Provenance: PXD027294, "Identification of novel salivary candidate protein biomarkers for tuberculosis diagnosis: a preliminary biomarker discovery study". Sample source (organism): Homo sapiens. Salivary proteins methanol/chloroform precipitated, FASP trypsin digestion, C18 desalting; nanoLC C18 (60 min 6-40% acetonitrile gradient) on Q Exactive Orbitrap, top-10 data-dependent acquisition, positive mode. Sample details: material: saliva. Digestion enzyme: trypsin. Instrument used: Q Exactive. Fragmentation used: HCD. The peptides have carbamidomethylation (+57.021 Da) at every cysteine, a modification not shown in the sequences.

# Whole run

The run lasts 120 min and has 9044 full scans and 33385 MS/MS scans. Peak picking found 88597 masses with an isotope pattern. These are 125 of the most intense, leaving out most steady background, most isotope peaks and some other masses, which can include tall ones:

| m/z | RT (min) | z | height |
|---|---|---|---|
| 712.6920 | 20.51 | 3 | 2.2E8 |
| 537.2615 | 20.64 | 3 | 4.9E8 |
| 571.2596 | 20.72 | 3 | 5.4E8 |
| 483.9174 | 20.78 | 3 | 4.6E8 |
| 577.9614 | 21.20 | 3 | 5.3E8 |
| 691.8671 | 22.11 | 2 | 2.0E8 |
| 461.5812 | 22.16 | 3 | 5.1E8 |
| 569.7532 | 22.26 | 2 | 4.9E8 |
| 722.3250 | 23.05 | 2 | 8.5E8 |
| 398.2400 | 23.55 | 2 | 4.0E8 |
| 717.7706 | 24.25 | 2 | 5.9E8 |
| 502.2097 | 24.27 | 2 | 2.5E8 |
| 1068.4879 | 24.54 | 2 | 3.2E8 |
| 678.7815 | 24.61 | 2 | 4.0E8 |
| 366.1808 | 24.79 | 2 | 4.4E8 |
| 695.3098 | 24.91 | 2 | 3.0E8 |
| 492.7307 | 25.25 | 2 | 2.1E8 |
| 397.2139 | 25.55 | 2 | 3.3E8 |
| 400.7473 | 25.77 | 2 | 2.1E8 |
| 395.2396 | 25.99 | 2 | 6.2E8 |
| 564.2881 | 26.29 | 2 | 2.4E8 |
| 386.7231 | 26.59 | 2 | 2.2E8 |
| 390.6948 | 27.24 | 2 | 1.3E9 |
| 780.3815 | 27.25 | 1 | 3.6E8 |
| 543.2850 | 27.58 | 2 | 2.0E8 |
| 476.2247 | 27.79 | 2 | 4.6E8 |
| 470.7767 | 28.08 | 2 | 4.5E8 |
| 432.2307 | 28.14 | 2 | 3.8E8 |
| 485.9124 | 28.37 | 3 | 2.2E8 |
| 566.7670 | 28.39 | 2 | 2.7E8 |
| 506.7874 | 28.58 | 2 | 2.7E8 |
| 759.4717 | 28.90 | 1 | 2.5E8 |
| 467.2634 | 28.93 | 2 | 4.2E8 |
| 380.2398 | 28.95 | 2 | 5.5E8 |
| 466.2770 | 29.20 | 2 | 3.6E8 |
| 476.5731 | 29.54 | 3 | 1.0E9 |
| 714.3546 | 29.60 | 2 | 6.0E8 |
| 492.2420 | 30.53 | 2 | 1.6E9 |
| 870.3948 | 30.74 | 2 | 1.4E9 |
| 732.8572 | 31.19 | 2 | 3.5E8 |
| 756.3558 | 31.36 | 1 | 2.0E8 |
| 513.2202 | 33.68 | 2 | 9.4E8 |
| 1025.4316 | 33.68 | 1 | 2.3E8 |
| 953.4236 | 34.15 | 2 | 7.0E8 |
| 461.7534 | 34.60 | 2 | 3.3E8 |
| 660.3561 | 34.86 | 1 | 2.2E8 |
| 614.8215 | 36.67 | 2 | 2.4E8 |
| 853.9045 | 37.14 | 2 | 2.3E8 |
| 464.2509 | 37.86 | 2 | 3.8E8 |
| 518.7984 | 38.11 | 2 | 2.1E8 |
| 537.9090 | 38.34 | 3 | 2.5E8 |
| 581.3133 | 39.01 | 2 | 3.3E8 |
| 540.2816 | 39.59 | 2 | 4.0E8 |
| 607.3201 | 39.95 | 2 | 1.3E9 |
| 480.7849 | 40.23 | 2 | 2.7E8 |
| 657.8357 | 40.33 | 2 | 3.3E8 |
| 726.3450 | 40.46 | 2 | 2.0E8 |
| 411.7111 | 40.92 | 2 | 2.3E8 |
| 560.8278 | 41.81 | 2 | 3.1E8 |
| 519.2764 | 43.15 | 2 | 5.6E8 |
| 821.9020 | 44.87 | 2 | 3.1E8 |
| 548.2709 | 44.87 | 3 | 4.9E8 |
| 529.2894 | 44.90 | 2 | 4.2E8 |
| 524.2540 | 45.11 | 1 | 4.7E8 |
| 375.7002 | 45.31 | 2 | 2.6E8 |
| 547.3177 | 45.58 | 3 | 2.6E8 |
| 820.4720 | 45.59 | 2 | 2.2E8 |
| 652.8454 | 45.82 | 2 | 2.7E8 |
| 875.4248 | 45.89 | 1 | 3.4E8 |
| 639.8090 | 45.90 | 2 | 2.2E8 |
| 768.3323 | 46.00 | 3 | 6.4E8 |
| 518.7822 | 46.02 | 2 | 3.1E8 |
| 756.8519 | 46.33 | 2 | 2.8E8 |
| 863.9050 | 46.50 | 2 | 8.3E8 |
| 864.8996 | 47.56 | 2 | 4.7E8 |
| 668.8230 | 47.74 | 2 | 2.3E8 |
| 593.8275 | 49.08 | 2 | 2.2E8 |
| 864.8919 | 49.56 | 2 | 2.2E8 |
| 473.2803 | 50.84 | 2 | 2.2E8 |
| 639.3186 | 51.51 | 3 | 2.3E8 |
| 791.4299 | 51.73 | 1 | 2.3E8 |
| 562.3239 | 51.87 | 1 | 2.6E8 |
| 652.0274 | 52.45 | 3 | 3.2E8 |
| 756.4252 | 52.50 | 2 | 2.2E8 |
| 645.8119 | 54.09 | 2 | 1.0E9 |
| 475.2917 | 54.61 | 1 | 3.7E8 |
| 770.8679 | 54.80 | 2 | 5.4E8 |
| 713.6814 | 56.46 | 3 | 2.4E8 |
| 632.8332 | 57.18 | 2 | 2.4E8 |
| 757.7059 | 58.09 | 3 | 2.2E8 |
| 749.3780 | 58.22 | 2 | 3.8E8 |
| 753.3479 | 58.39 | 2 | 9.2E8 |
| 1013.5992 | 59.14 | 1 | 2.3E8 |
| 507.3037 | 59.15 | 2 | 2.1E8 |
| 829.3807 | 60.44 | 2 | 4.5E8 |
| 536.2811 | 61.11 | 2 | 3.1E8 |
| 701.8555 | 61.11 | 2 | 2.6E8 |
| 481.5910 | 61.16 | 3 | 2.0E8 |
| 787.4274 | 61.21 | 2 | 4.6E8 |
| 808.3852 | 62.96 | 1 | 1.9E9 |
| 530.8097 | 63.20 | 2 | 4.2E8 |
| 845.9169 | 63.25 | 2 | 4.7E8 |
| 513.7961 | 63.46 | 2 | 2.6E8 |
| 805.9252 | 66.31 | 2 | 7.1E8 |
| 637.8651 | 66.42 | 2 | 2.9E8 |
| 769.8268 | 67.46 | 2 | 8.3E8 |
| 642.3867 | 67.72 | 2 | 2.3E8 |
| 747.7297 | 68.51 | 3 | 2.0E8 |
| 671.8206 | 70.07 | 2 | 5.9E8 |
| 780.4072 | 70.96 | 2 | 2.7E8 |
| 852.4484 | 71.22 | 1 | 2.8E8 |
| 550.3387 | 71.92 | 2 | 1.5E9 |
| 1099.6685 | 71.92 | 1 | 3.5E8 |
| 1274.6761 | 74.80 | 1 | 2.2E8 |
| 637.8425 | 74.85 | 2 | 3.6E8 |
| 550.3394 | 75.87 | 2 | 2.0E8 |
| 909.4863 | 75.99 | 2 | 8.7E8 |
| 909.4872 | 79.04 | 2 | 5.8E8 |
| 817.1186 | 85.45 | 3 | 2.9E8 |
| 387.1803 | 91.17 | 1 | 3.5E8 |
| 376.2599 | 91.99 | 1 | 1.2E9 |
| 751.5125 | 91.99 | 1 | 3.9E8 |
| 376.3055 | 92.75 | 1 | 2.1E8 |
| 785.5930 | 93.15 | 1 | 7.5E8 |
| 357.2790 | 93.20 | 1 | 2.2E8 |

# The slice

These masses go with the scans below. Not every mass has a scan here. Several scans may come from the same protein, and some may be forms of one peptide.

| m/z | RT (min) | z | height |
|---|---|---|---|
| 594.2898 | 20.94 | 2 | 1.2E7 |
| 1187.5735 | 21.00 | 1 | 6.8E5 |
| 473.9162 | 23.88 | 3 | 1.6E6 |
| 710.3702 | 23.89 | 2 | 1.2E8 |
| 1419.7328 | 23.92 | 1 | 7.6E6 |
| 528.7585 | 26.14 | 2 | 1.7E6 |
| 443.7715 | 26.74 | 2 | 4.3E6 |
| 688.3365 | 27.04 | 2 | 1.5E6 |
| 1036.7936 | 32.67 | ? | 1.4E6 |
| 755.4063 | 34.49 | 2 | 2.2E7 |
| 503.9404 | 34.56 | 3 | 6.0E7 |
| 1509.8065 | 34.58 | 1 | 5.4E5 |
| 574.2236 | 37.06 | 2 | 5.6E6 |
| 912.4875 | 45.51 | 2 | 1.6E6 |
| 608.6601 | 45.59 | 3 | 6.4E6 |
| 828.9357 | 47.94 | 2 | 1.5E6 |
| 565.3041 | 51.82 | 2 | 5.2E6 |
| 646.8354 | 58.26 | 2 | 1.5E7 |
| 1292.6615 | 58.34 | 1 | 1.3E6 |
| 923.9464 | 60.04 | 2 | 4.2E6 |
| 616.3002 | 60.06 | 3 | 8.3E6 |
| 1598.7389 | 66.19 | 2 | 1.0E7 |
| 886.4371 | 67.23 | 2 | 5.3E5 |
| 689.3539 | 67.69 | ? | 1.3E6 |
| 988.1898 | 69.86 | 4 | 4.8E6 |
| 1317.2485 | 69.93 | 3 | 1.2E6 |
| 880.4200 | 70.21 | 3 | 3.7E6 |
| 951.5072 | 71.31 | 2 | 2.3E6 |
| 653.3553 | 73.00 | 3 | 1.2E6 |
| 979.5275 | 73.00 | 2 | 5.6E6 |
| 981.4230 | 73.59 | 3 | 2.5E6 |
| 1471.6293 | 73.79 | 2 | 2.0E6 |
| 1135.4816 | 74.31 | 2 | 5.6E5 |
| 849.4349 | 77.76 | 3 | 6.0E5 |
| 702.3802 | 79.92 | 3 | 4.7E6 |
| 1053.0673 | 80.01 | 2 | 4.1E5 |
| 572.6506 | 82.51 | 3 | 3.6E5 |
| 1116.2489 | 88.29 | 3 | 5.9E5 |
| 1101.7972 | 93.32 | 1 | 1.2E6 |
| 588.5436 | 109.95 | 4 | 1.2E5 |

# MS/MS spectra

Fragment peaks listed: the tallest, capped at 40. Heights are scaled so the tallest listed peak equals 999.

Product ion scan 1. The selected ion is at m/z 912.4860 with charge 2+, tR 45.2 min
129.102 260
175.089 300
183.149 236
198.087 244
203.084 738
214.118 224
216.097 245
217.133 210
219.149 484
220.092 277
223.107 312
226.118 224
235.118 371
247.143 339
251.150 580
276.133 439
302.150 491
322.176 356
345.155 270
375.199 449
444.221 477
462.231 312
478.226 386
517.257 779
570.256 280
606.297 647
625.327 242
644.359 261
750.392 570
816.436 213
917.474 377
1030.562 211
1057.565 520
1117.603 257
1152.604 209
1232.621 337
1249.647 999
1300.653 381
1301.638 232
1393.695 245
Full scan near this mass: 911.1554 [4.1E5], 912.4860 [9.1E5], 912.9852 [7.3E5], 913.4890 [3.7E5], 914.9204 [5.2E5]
Possible peptides: {"VFQSLPHENKPLTLSN": 0.90}
Source protein: Cystatin-B (CSTB, P04080)
What each peak is:
a2+	219.15
y2+	220.09
b2+	247.14
b3+	375.20
b4-H2O+	444.22
b4+	462.23
internal PHENK	606.30
y11++	625.33
y6+	644.36
y10+	1152.60
y11-NH3+	1232.62
y11+	1249.65

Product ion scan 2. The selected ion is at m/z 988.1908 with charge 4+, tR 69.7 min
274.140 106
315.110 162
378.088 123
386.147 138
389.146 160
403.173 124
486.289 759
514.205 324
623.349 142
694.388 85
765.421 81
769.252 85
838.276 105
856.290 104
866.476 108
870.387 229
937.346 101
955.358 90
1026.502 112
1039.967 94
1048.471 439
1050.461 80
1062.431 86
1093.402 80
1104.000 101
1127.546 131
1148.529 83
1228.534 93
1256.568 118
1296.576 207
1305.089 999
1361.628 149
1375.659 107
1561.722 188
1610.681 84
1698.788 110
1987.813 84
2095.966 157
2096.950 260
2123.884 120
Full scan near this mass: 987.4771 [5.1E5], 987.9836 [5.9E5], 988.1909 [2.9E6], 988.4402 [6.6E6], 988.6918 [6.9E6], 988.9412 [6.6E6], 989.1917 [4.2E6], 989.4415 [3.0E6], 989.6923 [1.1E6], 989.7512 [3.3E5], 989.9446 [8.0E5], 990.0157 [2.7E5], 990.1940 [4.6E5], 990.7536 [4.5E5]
Possible peptides: {"DLCGCYSVSSVLPGCAQPWNHGETFTCTAAHPELK": 0.99}
Source protein: Immunoglobulin alpha-2 heavy chain (P0DOX2) (or a close relative)
What each peak is:
internal SVS	274.14
internal PGC	315.11
internal CGC	378.09
internal PGCA	386.15
b3+	389.15
y4+	486.29
internal PGCAQ	514.21
y5+	623.35
y6+	694.39
y7+	765.42
b6+	769.25
b7-H2O+	838.28
b7+	856.29
y8+	866.48
y23+++	870.39
b8-H2O+	937.35
b8+	955.36
y9+	1026.50
y18-NH3++	1039.97
y18++	1048.47
y19-NH3++	1104.00
y10+	1127.55
y22++	1256.57
y23-NH3++	1296.58
y23++	1305.09
y24++	1361.63
y12+	1375.66
y14+	1561.72
y15+	1698.79
y18+	2095.97

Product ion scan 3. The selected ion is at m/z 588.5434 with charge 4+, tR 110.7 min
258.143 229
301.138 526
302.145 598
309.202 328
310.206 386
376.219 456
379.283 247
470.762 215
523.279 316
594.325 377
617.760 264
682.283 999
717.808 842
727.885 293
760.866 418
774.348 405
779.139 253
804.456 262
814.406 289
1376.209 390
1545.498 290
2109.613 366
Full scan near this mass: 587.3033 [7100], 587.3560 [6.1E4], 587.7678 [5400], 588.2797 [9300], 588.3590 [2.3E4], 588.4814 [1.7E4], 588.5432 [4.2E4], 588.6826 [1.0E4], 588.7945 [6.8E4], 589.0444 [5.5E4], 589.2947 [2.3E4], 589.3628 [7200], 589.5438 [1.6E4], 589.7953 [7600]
Possible peptides: {"KGETFSCMVGHEALPLAFTQK": 0.90}
Source protein: Immunoglobulin alpha-2 heavy chain (P0DOX2) (or a close relative)
What each peak is:
y2-NH3+	258.14
y3+	376.22
y4+	523.28
y5+	594.33
b11++	617.76
b12++	682.28
b13++	717.81
b14++	774.35
y7+	804.46

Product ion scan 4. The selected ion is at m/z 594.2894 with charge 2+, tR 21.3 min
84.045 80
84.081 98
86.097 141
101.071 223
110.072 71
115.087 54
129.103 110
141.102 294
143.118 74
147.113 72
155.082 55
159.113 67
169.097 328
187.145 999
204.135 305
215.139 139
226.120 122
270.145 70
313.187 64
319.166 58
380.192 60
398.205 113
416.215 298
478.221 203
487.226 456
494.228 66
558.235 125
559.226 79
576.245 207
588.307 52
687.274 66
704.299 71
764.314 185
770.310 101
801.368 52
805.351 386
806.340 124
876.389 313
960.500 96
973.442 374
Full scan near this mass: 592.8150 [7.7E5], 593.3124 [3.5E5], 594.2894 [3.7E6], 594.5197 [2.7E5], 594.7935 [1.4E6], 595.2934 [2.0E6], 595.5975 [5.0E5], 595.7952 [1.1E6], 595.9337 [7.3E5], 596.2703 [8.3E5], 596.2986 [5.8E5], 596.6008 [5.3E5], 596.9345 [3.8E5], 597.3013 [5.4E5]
Possible peptides: {"TLPATQCPDGK": 0.99}
Source protein: Immunoglobulin alpha-2 heavy chain (P0DOX2) (or a close relative)
What each peak is:
Imm-Q-NH3	84.05
Imm-K-NH3	84.08
Imm-L/I	86.10
Imm-Q	101.07
y1-H2O+	129.10
internal PA-CO	141.10
y1+	147.11
internal PA	169.10
a2+	187.15
y2+	204.14
b2+	215.14
internal PAT	270.15
y4-H2O+	398.21
y4+	416.22
y9-H2O++	478.22
y9++	487.23
y5-H2O+	558.24
y5+	576.25
y6-NH3+	687.27
y6+	704.30
y7+	805.35
y8+	876.39
y9+	973.44

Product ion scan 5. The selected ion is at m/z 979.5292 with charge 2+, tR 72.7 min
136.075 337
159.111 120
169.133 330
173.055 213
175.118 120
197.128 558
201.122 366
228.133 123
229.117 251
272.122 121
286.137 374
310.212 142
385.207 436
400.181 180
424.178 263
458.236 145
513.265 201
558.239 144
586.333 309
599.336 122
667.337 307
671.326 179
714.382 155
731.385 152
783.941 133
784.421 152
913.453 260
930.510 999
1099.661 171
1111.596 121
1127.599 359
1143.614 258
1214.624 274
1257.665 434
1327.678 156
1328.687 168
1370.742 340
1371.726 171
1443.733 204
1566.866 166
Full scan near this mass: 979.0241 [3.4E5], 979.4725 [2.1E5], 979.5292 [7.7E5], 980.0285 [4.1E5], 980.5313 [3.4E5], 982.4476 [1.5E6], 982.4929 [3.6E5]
Possible peptides: {"DLYPVINGGVPETTELLK": 0.90}
Source protein: Aldehyde dehydrogenase, dimeric NADP-preferring (ALDH3A1, P30838)
What each peak is:
Imm-Y	136.08
a2+	201.12
b2+	229.12
internal PVI	310.21
internal PETTE	558.24
y5-NH3+	586.33
internal PETTEL	671.33
y15++	783.94
y8+	930.51
y11+	1143.61
y12+	1257.67
y13+	1370.74
y15+	1566.87

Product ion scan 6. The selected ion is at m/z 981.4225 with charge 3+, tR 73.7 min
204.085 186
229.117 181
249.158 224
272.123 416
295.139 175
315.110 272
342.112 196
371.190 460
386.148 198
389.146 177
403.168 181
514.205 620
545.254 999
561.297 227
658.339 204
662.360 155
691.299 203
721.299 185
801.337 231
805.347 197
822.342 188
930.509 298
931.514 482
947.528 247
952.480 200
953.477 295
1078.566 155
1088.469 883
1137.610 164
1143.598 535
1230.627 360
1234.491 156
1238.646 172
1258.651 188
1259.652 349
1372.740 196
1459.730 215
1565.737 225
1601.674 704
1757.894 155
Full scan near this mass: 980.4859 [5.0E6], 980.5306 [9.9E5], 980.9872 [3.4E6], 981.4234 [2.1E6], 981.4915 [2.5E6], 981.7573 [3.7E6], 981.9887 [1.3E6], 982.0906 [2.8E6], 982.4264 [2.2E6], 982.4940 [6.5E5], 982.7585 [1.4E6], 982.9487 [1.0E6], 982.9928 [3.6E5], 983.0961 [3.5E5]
Compared with scan 2, this peptide measures about 1007.49 Da lighter. Recurring here: scan 2's b3+. Moved by the same mass, divided by the ion's charge: that scan's y15+ to 691.30 (y6+ here), y18+ to 1088.47 (y9+ here), y23++ to 801.34 (y14++ here).
Possible peptides: {"DLCGCYSVSSVLPGCAQPWNHGETFT": 0.60}
Source protein: Immunoglobulin alpha-2 heavy chain (P0DOX2) (or a close relative), if the peptide is right
What each peak is:
b2+	229.12
internal PGC	315.11
internal PGCA	386.15
b3+	389.15
internal PGCAQ	514.21
y6+	691.30
internal PWNHGE	721.30
y14++	801.34
y7+	805.35
y9+	1088.47
y14+	1601.67

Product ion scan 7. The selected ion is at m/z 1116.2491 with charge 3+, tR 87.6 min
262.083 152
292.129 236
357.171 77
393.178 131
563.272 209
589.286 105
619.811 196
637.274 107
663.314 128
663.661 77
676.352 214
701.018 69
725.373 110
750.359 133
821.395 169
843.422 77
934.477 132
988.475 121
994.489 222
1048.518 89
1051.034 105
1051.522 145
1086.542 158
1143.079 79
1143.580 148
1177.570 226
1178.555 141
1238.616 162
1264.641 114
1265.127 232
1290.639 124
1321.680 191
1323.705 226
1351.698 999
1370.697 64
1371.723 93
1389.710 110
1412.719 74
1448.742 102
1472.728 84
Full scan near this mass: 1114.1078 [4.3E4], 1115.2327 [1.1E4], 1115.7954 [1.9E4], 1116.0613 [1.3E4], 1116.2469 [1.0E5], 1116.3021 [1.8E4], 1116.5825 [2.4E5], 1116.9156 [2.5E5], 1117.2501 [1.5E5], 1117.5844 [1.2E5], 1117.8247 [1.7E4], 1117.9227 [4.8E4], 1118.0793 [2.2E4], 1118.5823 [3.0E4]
Possible peptides: {"SGNTFRPEVHLLPPPSEELALNELVTLTCL": 0.90}
Source protein: Immunoglobulin alpha-2 heavy chain (P0DOX2) (or a close relative)
What each peak is:
internal TC	262.08
y2+	292.13
internal LNE	357.17
y3+	393.18
b10++	563.27
y5-H2O+	589.29
b11++	619.81
internal PPPSEE	637.27
b6+	663.31
b12++	676.35
b9+	988.48
b18++	994.49
b19++	1051.03
b20++	1086.54
b21++	1143.08
b21++ isotope	1143.58
b11+	1238.62
b23++	1264.64
a12+	1323.71
b12+	1351.70
b25++	1370.70
b26-NH3++	1412.72
b13+	1448.74

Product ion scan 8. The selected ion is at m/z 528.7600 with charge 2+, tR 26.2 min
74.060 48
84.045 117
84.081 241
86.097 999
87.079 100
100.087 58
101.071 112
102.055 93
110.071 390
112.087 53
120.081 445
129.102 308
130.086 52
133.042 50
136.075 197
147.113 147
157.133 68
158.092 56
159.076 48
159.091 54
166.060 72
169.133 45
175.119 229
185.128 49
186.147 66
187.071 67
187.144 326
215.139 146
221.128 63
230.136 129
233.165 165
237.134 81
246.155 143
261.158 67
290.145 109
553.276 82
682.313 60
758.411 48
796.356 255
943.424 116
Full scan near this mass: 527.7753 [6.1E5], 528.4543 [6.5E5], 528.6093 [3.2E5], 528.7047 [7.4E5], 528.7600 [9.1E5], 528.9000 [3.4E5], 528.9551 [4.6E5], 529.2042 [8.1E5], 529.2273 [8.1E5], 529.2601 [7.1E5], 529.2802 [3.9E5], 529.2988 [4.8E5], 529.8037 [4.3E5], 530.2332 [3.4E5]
Possible peptides: {"IFNESQYR": 0.99}
Source protein: Adapter SH3BGRL (SH3BGRL, O75368)
What each peak is:
Imm-E-H2O	84.05
Imm-L/I	86.10
Imm-Q	101.07
Imm-E	102.06
Imm-R-NH3	112.09
Imm-F	120.08
Imm-Y	136.08
y1-NH3+	158.09
y1+	175.12
a2+	233.17
b2+	261.16
y4+	553.28
y5+	682.31
y6+	796.36
y7+	943.42

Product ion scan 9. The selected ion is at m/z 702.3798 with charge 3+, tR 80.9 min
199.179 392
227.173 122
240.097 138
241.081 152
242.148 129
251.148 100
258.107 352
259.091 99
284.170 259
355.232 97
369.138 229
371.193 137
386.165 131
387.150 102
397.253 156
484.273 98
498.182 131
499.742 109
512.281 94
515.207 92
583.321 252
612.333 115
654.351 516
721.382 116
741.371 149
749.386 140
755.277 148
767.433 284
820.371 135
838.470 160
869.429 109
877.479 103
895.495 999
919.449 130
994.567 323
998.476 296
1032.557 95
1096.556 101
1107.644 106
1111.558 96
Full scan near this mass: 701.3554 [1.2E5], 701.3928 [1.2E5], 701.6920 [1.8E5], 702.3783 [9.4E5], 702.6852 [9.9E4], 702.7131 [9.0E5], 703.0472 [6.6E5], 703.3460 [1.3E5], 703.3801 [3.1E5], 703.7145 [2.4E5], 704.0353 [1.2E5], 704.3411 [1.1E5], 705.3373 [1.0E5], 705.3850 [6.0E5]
Possible peptides: {"LIQEQEQELVGALAADLHK": 0.99}
Source protein: Aldehyde dehydrogenase, dimeric NADP-preferring (ALDH3A1, P30838)
What each peak is:
a2+	199.18
b2+	227.17
internal QE-H2O	240.10
internal IQ	242.15
internal LH	251.15
internal QE	258.11
y2+	284.17
b3+	355.23
internal EQE-H2O	369.14
internal IQE	371.19
internal QEQ	386.17
internal EQE	387.15
y3+	397.25
b4+	484.27
y4+	512.28
internal QEQE	515.21
y5+	583.32
b5+	612.33
y6+	654.35
b6+	741.37
y7+	767.43
y8+	838.47
b7+	869.43
y9-H2O+	877.48
y9+	895.50
y10+	994.57
b8+	998.48
y11+	1107.64
b9+	1111.56

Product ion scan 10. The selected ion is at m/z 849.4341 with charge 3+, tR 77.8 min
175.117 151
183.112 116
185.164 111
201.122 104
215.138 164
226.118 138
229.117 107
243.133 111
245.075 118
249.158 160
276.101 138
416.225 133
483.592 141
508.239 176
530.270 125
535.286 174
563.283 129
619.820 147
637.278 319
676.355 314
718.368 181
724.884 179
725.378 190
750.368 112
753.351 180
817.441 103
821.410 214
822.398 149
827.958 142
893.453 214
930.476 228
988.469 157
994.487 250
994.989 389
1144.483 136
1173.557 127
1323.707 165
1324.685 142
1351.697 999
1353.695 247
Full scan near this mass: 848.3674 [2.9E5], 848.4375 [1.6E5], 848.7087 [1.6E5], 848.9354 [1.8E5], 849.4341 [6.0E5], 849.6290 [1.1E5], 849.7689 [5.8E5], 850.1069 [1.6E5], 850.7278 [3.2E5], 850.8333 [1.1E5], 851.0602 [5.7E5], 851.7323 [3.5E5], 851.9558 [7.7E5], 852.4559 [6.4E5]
Relative to scan 7, this peptide measures about 800.45 Da lighter. Recurring here: scan 7's b9+, b10++, b11++, b12+, b12++ and b18++.
Possible peptides: {"SGNTFRPEVHLLPPPSEELALNE": 0.85}
Source protein: Immunoglobulin alpha-2 heavy chain (P0DOX2) (or a close relative)
What each peak is:
y2-NH3+	245.08
internal PPPSE	508.24
internal FRPE	530.27
b10++	563.28
b11++	619.82
internal PPPSEE	637.28
b12++	676.36
b13++	724.88
b9+	988.47
b18++	994.49
b18++ isotope	994.99
a12+	1323.71
b12+	1351.70

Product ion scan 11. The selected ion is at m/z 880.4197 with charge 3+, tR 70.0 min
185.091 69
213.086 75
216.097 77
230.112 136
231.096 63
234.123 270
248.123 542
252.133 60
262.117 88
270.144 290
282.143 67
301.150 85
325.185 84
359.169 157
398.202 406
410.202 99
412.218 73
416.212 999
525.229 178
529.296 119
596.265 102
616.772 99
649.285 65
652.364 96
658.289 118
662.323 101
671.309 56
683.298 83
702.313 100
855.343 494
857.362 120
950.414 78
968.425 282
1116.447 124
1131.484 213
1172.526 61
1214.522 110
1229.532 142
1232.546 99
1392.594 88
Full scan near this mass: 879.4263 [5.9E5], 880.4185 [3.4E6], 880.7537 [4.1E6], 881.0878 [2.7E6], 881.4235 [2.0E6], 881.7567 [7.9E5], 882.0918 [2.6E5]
Possible peptides: {"NFPPSQDASGDLYTTSSQLTLPATQ": 0.90}
Source protein: Immunoglobulin alpha-2 heavy chain (P0DOX2) (or a close relative)
What each peak is:
internal PS	185.09
internal SQ	216.10
y2-H2O+	230.11
y2-NH3+	231.10
a2+	234.12
y2+	248.12
internal PAT-H2O	252.13
b2+	262.12
internal PAT	270.14
internal PPS	282.14
y3-H2O+	301.15
b3+	359.17
y4-H2O+	398.20
internal PPSQ	410.20
y4+	416.21
internal PPSQD	525.23
y5+	529.30
internal PPSQDA	596.27
b6+	671.31
b8+	857.36
b11+	1116.45
b12+	1229.53
b13+	1392.59

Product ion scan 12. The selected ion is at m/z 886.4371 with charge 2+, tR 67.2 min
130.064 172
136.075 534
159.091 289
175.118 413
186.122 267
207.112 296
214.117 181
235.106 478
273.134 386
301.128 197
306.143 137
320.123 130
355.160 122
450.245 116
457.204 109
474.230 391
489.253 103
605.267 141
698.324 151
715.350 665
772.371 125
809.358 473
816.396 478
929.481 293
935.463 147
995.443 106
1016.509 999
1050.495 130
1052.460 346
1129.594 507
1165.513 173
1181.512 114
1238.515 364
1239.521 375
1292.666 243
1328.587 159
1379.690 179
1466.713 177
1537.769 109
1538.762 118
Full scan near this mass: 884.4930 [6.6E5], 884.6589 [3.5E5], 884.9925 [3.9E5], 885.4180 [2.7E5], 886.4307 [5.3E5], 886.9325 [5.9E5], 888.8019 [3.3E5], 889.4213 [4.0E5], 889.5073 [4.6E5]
Possible peptides: {"YAASSYLSLTPEQWR": 0.99}
Source protein: Immunoglobulin lambda-like polypeptide 1 (IGLL1, P15814)
What each peak is:
Imm-Y	136.08
Imm-W	159.09
y1+	175.12
a2+	207.11
b2+	235.11
b3+	306.14
internal PEQ	355.16
y3+	489.25
y5-NH3+	698.32
y5+	715.35
y6+	816.40
y7+	929.48
y8+	1016.51
y9+	1129.59
y10+	1292.67
y11+	1379.69
y12+	1466.71
y13+	1537.77
y13+ isotope	1538.76

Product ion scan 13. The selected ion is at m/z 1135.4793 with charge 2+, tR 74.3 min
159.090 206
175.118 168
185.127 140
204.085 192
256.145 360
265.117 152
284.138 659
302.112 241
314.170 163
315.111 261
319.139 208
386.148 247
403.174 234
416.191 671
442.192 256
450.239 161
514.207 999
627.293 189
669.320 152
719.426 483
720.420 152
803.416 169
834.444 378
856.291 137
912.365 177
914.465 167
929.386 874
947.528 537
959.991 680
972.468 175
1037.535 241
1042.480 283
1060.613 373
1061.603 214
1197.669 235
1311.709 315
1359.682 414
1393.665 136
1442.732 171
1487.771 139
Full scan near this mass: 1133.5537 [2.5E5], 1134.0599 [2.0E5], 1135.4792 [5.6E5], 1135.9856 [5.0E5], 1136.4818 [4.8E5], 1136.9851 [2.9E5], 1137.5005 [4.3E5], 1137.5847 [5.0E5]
Possible peptides: {"DLCGCYSVSSVLPGCAQPWN": 0.85}
Source protein: Immunoglobulin alpha-2 heavy chain (P0DOX2) (or a close relative)
What each peak is:
Imm-W	159.09
y2-NH3+	302.11
internal PGC	315.11
y2+	319.14
internal PGCA	386.15
y3+	416.19
internal PGCAQ	514.21
b7+	856.29
y8-NH3+	912.37
y8+	929.39
y9+	1042.48

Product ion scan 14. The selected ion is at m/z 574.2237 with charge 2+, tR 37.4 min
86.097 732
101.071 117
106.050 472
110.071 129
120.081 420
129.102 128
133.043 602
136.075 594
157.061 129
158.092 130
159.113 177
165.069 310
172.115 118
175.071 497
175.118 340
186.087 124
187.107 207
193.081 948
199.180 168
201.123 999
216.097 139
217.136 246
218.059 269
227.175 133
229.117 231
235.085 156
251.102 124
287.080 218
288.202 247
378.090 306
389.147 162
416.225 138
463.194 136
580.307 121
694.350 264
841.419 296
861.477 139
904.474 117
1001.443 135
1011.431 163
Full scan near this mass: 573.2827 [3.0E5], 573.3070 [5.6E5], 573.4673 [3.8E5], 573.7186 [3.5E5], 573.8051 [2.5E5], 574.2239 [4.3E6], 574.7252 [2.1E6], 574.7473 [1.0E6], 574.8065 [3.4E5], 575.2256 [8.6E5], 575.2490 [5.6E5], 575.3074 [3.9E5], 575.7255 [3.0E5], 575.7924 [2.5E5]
Possible peptides: {"DLCGCYSVSS": 0.50}
Source protein: Immunoglobulin alpha-2 heavy chain (P0DOX2) (or a close relative), if the peptide is right
What each peak is:
Imm-L/I	86.10
y1+	106.05
Imm-C(cam)	133.04
Imm-Y	136.08
internal SV-CO	159.11
y2-H2O+	175.07
internal SV	187.11
y2+	193.08
a2+	201.12
internal CG	218.06
b2+	229.12
internal YS	251.10
internal CGC	378.09
b3+	389.15

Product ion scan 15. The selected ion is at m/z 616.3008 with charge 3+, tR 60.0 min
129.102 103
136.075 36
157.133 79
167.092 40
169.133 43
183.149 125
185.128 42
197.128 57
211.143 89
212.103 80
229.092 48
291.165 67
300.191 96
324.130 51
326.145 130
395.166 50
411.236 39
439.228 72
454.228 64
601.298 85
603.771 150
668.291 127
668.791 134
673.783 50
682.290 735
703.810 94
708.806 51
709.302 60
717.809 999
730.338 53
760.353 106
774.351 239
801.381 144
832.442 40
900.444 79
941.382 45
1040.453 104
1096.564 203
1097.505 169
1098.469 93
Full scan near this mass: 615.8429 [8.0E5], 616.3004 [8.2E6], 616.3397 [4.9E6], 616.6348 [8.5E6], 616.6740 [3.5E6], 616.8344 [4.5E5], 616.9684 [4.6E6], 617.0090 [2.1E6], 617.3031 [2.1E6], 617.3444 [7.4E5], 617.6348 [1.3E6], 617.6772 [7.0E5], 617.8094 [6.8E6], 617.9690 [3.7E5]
Against scan 3, this peptide measures about 504.26 Da lighter. Shared peaks include that scan's b12++, b13++ and b14++. Moved by the same mass: scan 3's y7+ to 300.19 (y3+ here).
Possible peptides: {"KGETFSCMVGHEALPLA": 0.90}
Source protein: Immunoglobulin alpha-2 heavy chain (P0DOX2) (or a close relative)
What each peak is:
internal LP-CO	183.15
y2-H2O+	185.13
internal LP	211.14
y3+	300.19
internal GHE	324.13
internal GHEA	395.17
b12-NH3++	673.78
b12++	682.29
b13-H2O++	708.81
b13-NH3++	709.30
b13++	717.81
b14++	774.35
b8+	941.38
b9+	1040.45

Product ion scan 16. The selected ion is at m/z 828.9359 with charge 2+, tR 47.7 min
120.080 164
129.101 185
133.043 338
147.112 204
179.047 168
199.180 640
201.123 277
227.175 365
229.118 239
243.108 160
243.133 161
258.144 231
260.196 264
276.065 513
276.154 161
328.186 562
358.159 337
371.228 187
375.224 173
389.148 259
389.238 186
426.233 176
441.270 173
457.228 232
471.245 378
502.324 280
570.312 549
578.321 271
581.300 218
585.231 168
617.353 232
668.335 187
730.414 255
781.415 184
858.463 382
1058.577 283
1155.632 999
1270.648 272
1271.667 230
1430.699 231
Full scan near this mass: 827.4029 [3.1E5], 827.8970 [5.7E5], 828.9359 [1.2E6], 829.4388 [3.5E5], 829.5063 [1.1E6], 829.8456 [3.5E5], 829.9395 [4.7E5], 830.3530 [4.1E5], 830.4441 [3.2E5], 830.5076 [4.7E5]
Possible peptides: {"ILCDPSIQNQIVEK": 0.99}
Source protein: Aldehyde dehydrogenase, dimeric NADP-preferring (ALDH3A1, P30838)
What each peak is:
y1-H2O+	129.10
Imm-C(cam)	133.04
y1+	147.11
a2+	199.18
b2+	227.18
y2-H2O+	258.14
y2+	276.15
y3+	375.22
internal LCD	389.15
internal PSIQ	426.23
y10++	578.32
internal PSIQNQ	668.34
y6+	730.41
y7+	858.46
y9+	1058.58
y10+	1155.63
y11+	1270.65
y12+	1430.70

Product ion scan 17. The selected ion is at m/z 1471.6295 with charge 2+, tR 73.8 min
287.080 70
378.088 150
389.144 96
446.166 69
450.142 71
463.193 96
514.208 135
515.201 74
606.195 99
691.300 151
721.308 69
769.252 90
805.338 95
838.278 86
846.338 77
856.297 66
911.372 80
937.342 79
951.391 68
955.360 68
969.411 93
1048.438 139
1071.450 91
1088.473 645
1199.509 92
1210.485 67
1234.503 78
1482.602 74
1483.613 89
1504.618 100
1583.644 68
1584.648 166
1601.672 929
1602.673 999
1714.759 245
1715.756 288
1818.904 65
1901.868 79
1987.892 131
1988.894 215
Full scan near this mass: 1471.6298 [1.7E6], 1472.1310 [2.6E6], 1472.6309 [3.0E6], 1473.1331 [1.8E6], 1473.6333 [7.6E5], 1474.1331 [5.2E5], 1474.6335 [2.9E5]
Compared with scan 13, the neutral mass is about 672.30 Da heavier. Recurring here: that scan's b7+. Moved by the same mass: scan 13's y3+ to 1088.47 (y9+ here), y8+ to 1601.67 (y14+ here), y9+ to 1714.76 (y15+ here).
Possible peptides: {"DLCGCYSVSSVLPGCAQPWNHGETFT": 0.90}
Source protein: Immunoglobulin alpha-2 heavy chain (P0DOX2) (or a close relative)
What each peak is:
internal CGC	378.09
b3+	389.14
b4+	446.17
internal PGCAQ	514.21
b5+	606.20
y6+	691.30
b6+	769.25
y7+	805.34
b7-H2O+	838.28
b7+	856.30
b8-H2O+	937.34
b8+	955.36
y9-NH3+	1071.45
y9+	1088.47
y10-NH3+	1199.51
b11-H2O+	1210.49
y13+	1504.62
y14-H2O+	1583.64
y14-NH3+	1584.65
y14+	1601.67
y14+ isotope	1602.67
y15+	1714.76
y15+ isotope	1715.76
y18+	1987.89
y18+ isotope	1988.89

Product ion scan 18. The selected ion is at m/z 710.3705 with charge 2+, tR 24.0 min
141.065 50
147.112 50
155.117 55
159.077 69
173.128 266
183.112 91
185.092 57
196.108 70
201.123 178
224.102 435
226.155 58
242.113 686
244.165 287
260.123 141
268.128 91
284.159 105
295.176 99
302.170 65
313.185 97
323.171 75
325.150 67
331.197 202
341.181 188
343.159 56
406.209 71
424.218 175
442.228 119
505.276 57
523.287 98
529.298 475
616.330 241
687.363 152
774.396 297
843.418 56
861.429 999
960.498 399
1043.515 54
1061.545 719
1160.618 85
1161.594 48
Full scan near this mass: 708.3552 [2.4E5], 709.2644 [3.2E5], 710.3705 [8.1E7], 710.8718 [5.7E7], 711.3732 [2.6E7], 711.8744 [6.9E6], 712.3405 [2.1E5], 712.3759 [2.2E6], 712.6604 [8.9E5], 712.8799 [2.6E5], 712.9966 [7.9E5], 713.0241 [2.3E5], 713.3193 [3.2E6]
Possible peptides: {"GTTVTVSSASPTSPK": 0.99}
Source protein: Immunoglobulin alpha-2 heavy chain (P0DOX2)
What each peak is:
b2-H2O+	141.07
y1+	147.11
b2+	159.08
internal TV-CO	173.13
internal TV-H2O	183.11
internal SP	185.09
internal TV	201.12
y2-H2O+	226.16
b3-H2O+	242.11
y2+	244.17
b3+	260.12
internal TTV-H2O	284.16
internal TTV	302.17
y3-H2O+	313.19
y3+	331.20
b4-H2O+	341.18
internal SASP	343.16
b5-H2O+	442.23
y5+	529.30
y6+	616.33
y7+	687.36
y8+	774.40
y9-H2O+	843.42
y9+	861.43
y10+	960.50
y11+	1061.55
y12+	1160.62

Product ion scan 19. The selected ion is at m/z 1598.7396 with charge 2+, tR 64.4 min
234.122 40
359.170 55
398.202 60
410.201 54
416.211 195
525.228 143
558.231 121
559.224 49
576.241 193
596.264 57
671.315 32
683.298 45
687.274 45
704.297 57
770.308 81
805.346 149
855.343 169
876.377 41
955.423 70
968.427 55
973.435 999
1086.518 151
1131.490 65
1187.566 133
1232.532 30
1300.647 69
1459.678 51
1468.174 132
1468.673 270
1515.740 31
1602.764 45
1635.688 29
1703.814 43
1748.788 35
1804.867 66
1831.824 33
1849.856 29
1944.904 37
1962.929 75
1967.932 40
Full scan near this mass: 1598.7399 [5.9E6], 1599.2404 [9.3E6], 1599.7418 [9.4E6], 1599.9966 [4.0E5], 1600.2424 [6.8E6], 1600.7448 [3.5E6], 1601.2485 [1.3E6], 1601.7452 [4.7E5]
Compared with scan 11, the neutral mass is about 557.23 Da heavier. Recurring here: that scan's b3+ and b6+. Moved by the same mass: scan 11's y2+ to 805.35 (y7+ here), y4+ to 973.44 (y9+ here), y5+ to 1086.52 (y10+ here).
Possible peptides: {"NFPPSQDASGDLYTTSSQLTLPATQCPDGK": 0.99}
Source protein: Immunoglobulin alpha-2 heavy chain (P0DOX2) (or a close relative)
What each peak is:
a2+	234.12
b3+	359.17
y4-H2O+	398.20
internal PPSQ	410.20
y4+	416.21
internal PPSQD	525.23
y5-H2O+	558.23
y5+	576.24
internal PPSQDA	596.26
b6+	671.32
y6-NH3+	687.27
y6+	704.30
y7+	805.35
y8+	876.38
y9-H2O+	955.42
y9+	973.44
y10+	1086.52
y11+	1187.57
y12+	1300.65
y28++	1468.17
y28++ isotope	1468.67
y14+	1515.74
y15+	1602.76
y16+	1703.81
y17+	1804.87
y18+	1967.93

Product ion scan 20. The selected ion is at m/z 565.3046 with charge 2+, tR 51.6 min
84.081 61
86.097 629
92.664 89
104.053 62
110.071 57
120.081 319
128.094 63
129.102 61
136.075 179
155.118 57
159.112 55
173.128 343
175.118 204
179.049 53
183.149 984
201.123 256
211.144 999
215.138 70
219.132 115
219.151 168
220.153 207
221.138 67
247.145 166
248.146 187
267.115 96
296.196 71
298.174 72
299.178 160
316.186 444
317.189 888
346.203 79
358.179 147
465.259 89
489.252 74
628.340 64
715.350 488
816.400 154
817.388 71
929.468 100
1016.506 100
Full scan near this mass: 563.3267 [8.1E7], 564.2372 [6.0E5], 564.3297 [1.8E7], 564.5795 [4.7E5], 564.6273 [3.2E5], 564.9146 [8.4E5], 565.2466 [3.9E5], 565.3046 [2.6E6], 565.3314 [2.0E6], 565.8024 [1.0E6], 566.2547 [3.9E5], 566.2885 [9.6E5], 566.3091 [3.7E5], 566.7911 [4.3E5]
Relative to scan 12, the neutral mass is about 642.26 Da lighter. Recurring here: that scan's y1+, y3+, y5+, y6+, y7+ and y8+.
Possible peptides: {"LSLTPEQWR": 0.99}
Source protein: Immunoglobulin lambda-like polypeptide 1 (IGLL1, P15814)
What each peak is:
Imm-L/I	86.10
a2+	173.13
y1+	175.12
b2+	201.12
b3-H2O+	296.20
y5++	358.18
y3+	489.25
y5+	715.35
y6+	816.40
y7+	929.47
y8+	1016.51

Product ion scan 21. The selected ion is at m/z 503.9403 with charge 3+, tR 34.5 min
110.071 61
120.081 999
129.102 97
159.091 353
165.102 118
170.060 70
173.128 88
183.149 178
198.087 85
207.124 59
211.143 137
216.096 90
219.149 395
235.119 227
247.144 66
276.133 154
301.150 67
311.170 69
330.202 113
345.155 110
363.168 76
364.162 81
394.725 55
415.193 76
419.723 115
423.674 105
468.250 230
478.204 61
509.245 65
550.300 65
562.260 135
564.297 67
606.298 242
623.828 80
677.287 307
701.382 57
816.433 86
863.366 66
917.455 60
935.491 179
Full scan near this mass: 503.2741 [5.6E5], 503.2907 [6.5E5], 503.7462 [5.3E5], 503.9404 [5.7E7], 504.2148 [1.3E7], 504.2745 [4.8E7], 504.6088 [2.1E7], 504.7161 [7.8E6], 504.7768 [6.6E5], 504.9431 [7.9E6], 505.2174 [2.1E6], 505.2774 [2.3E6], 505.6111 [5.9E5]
Against scan 1, this peptide measures about 314.16 Da lighter. Shared peaks include that scan's b2+. Shifted by that mass, divided by the ion's charge: scan 1's y6+ to 330.20 (y3+ here), y11+ to 935.49 (y8+ here), y11++ to 468.25 (y8++ here).
Possible peptides: {"VFQSLPHENKPLT": 0.90}
Source protein: Cystatin-B (CSTB, P04080)
What each peak is:
Imm-H	110.07
Imm-F	120.08
a2+	219.15
b2+	247.14
y3+	330.20
internal FQS-H2O	345.16
internal FQS	363.17
internal PHE	364.16
y7++	419.72
y8++	468.25
internal PHEN	478.20
internal HENK	509.25
internal PHENK	606.30
y11-NH3++	623.83
y6+	701.38
y8+	935.49

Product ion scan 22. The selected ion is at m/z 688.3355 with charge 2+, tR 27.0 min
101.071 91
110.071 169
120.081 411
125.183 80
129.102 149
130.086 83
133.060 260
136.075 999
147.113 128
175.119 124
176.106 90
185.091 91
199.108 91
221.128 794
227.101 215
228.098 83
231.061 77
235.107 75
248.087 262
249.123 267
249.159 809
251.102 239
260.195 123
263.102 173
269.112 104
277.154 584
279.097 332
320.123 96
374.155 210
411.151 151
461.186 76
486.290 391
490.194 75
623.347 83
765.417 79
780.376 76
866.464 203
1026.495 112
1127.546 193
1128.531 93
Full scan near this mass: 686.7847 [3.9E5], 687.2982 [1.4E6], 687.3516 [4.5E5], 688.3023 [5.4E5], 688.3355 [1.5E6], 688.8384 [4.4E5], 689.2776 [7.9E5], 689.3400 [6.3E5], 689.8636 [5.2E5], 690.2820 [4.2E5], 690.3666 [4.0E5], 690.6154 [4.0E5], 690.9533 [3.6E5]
Against scan 2, this peptide measures about 2574.08 Da lighter. Recurring here: scan 2's y4+, y5+, y7+, y8+, y9+ and y10+.
Possible peptides: {"TFTCTAAHPELK": 0.99}
Source protein: Immunoglobulin alpha-2 heavy chain (P0DOX2) (or a close relative)
What each peak is:
Imm-H	110.07
Imm-F	120.08
y1-H2O+	129.10
y1-NH3+	130.09
y1+	147.11
a2+	221.13
b2+	249.12
y2+	260.20
y4+	486.29
y5+	623.35
y7+	765.42
y8+	866.46
y9+	1026.50
y10+	1127.55

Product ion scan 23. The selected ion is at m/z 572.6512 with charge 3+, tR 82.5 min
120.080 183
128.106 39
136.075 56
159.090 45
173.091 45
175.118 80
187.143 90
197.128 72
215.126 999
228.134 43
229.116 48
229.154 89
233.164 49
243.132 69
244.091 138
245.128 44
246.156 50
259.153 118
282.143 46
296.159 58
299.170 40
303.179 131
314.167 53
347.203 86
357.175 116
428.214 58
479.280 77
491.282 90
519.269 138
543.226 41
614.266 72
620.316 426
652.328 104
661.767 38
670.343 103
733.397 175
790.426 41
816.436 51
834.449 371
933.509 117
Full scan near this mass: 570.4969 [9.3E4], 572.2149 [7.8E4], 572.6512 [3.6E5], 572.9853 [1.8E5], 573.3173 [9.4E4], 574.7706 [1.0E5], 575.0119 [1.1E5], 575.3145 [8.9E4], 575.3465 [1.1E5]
Possible peptides: {"ELALNELVTLTCLAR": 0.99}
Source protein: Immunoglobulin alpha-2 heavy chain (P0DOX2) (or a close relative)
What each peak is:
y1+	175.12
b2+	243.13
y2+	246.16
b3-H2O+	296.16
internal ALN	299.17
b3+	314.17
internal LNE	357.18
internal ALNE	428.21
y4+	519.27
y5+	620.32
b6-H2O+	652.33
b6+	670.34
y6+	733.40
y7-H2O+	816.44
y7+	834.45
y8+	933.51

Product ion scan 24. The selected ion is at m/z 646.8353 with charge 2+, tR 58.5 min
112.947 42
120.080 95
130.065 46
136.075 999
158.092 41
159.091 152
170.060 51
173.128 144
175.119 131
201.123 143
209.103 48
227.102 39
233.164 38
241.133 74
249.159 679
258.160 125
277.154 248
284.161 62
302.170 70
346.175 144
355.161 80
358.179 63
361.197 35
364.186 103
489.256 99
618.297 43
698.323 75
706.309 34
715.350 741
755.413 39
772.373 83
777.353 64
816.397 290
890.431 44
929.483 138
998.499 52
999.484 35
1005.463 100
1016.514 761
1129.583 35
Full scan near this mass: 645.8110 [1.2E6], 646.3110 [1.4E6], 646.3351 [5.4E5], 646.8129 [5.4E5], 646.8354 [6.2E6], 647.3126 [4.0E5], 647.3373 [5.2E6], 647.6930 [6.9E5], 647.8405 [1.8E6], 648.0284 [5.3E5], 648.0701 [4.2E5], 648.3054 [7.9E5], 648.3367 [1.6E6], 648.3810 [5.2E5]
Compared with scan 20, this peptide measures about 163.06 Da heavier. Recurring here: scan 20's y1+, y3+, y5+, y5++, y6+, y7+ and y8+. Moved by the same mass: that scan's b2+ to 364.19 (b3+ here).
Possible peptides: {"YLSLTPEQWR": 0.99}
Source protein: Immunoglobulin lambda-like polypeptide 1 (IGLL1, P15814)
What each peak is:
Imm-Y	136.08
y1-NH3+	158.09
Imm-W	159.09
internal LS-CO	173.13
y1+	175.12
internal LS	201.12
internal PE	227.10
a2+	249.16
b2+	277.15
internal SLT-H2O	284.16
internal SLT	302.17
b3-H2O+	346.18
internal PEQ	355.16
y5++	358.18
y2+	361.20
b3+	364.19
y3+	489.26
y4+	618.30
y5-NH3+	698.32
y5+	715.35
y6+	816.40
y7+	929.48
y8-H2O+	998.50
y8-NH3+	999.48
y8+	1016.51

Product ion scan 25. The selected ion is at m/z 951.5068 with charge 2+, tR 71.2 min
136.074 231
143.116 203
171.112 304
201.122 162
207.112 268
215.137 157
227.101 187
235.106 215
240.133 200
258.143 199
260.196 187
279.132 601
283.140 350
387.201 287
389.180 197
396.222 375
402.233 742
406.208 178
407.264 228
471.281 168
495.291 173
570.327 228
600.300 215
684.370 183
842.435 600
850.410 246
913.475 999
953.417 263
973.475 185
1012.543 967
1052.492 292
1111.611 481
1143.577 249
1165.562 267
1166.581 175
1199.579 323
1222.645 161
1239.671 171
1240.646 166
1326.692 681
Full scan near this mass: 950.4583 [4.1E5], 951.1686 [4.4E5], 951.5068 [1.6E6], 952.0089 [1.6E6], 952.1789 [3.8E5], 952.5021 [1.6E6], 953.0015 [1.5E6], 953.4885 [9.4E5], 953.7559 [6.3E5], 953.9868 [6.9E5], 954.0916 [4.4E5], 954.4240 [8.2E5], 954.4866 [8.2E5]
Possible peptides: no reliable match

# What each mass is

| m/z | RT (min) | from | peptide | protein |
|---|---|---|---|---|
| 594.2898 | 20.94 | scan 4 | TLPATQCPDGK | Immunoglobulin alpha-2 heavy chain (P0DOX2) (or a close relative) |
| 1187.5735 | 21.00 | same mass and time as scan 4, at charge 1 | TLPATQCPDGK | Immunoglobulin alpha-2 heavy chain (P0DOX2) (or a close relative) |
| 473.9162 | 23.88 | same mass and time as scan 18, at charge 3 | GTTVTVSSASPTSPK | Immunoglobulin alpha-2 heavy chain (P0DOX2) |
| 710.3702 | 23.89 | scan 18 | GTTVTVSSASPTSPK | Immunoglobulin alpha-2 heavy chain (P0DOX2) |
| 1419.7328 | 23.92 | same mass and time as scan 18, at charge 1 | GTTVTVSSASPTSPK | Immunoglobulin alpha-2 heavy chain (P0DOX2) |
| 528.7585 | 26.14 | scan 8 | IFNESQYR | SH3BGRL |
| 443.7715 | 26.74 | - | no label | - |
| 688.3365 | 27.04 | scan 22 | TFTCTAAHPELK | Immunoglobulin alpha-2 heavy chain (P0DOX2) (or a close relative) |
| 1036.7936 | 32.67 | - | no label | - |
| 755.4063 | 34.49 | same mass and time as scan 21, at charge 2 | VFQSLPHENKPLT | CSTB |
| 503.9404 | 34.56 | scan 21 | VFQSLPHENKPLT | CSTB |
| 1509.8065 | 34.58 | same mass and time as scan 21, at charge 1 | VFQSLPHENKPLT | CSTB |
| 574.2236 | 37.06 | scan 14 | DLCGCYSVSS (uncertain) | Immunoglobulin alpha-2 heavy chain (P0DOX2) (or a close relative), if the peptide is right |
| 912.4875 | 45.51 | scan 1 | VFQSLPHENKPLTLSN | CSTB |
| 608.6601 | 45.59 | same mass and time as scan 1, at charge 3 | VFQSLPHENKPLTLSN | CSTB |
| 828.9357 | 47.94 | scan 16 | ILCDPSIQNQIVEK | ALDH3A1 |
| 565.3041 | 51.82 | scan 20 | LSLTPEQWR | IGLL1 |
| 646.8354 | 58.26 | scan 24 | YLSLTPEQWR | IGLL1 |
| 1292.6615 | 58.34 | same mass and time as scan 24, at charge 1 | YLSLTPEQWR | IGLL1 |
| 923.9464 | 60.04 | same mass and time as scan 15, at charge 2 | KGETFSCMVGHEALPLA | Immunoglobulin alpha-2 heavy chain (P0DOX2) (or a close relative) |
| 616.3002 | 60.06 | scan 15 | KGETFSCMVGHEALPLA | Immunoglobulin alpha-2 heavy chain (P0DOX2) (or a close relative) |
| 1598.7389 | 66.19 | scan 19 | NFPPSQDASGDLYTTSSQLTLPATQCPDGK | Immunoglobulin alpha-2 heavy chain (P0DOX2) (or a close relative) |
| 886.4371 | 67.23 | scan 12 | YAASSYLSLTPEQWR | IGLL1 |
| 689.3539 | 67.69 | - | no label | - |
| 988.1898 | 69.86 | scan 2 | DLCGCYSVSSVLPGCAQPWNHGETFTCTAAHPELK | Immunoglobulin alpha-2 heavy chain (P0DOX2) (or a close relative) |
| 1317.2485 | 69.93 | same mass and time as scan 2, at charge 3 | DLCGCYSVSSVLPGCAQPWNHGETFTCTAAHPELK | Immunoglobulin alpha-2 heavy chain (P0DOX2) (or a close relative) |
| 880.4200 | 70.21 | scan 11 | NFPPSQDASGDLYTTSSQLTLPATQ | Immunoglobulin alpha-2 heavy chain (P0DOX2) (or a close relative) |
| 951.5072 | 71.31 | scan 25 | no label | - |
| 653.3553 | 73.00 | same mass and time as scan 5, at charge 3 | DLYPVINGGVPETTELLK | ALDH3A1 |
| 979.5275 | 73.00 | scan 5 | DLYPVINGGVPETTELLK | ALDH3A1 |
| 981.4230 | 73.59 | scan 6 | DLCGCYSVSSVLPGCAQPWNHGETFT (uncertain) | Immunoglobulin alpha-2 heavy chain (P0DOX2) (or a close relative), if the peptide is right |
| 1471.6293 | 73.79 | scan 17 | DLCGCYSVSSVLPGCAQPWNHGETFT | Immunoglobulin alpha-2 heavy chain (P0DOX2) (or a close relative) |
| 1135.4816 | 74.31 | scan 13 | DLCGCYSVSSVLPGCAQPWN | Immunoglobulin alpha-2 heavy chain (P0DOX2) (or a close relative) |
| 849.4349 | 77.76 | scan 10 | SGNTFRPEVHLLPPPSEELALNE | Immunoglobulin alpha-2 heavy chain (P0DOX2) (or a close relative) |
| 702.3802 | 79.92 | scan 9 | LIQEQEQELVGALAADLHK | ALDH3A1 |
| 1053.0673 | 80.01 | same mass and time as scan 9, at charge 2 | LIQEQEQELVGALAADLHK | ALDH3A1 |
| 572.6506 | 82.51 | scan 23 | ELALNELVTLTCLAR | Immunoglobulin alpha-2 heavy chain (P0DOX2) (or a close relative) |
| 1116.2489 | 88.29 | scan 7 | SGNTFRPEVHLLPPPSEELALNELVTLTCL | Immunoglobulin alpha-2 heavy chain (P0DOX2) (or a close relative) |
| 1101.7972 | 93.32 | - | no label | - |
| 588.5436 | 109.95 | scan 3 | KGETFSCMVGHEALPLAFTQK | Immunoglobulin alpha-2 heavy chain (P0DOX2) (or a close relative) |

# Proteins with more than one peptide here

- Scans 1 and 21: 2 peptides of Cystatin-B (CSTB, P04080). These scans cover residues 69-84 of its 98 residues.
- Scans 2, 3, 4, 7, 10, 11, 13, 15, 17, 18, 19, 22 and 23: 13 peptides of Immunoglobulin alpha-2 heavy chain (P0DOX2). These scans cover residues 108-122, 167-196, 280-314, 324-355 and 409-429 of its 455 residues. 12 of the peptides could also come from a close relative. Scans 6 and 14 may belong here too.
- Scans 5, 9 and 16: 3 peptides of Aldehyde dehydrogenase, dimeric NADP-preferring (ALDH3A1, P30838). These scans cover residues 36-54, 161-178 and 250-263 of its 453 residues.
- Scans 12, 20 and 24: 3 peptides of Immunoglobulin lambda-like polypeptide 1 (IGLL1, P15814). These scans cover residues 173-187 of its 213 residues.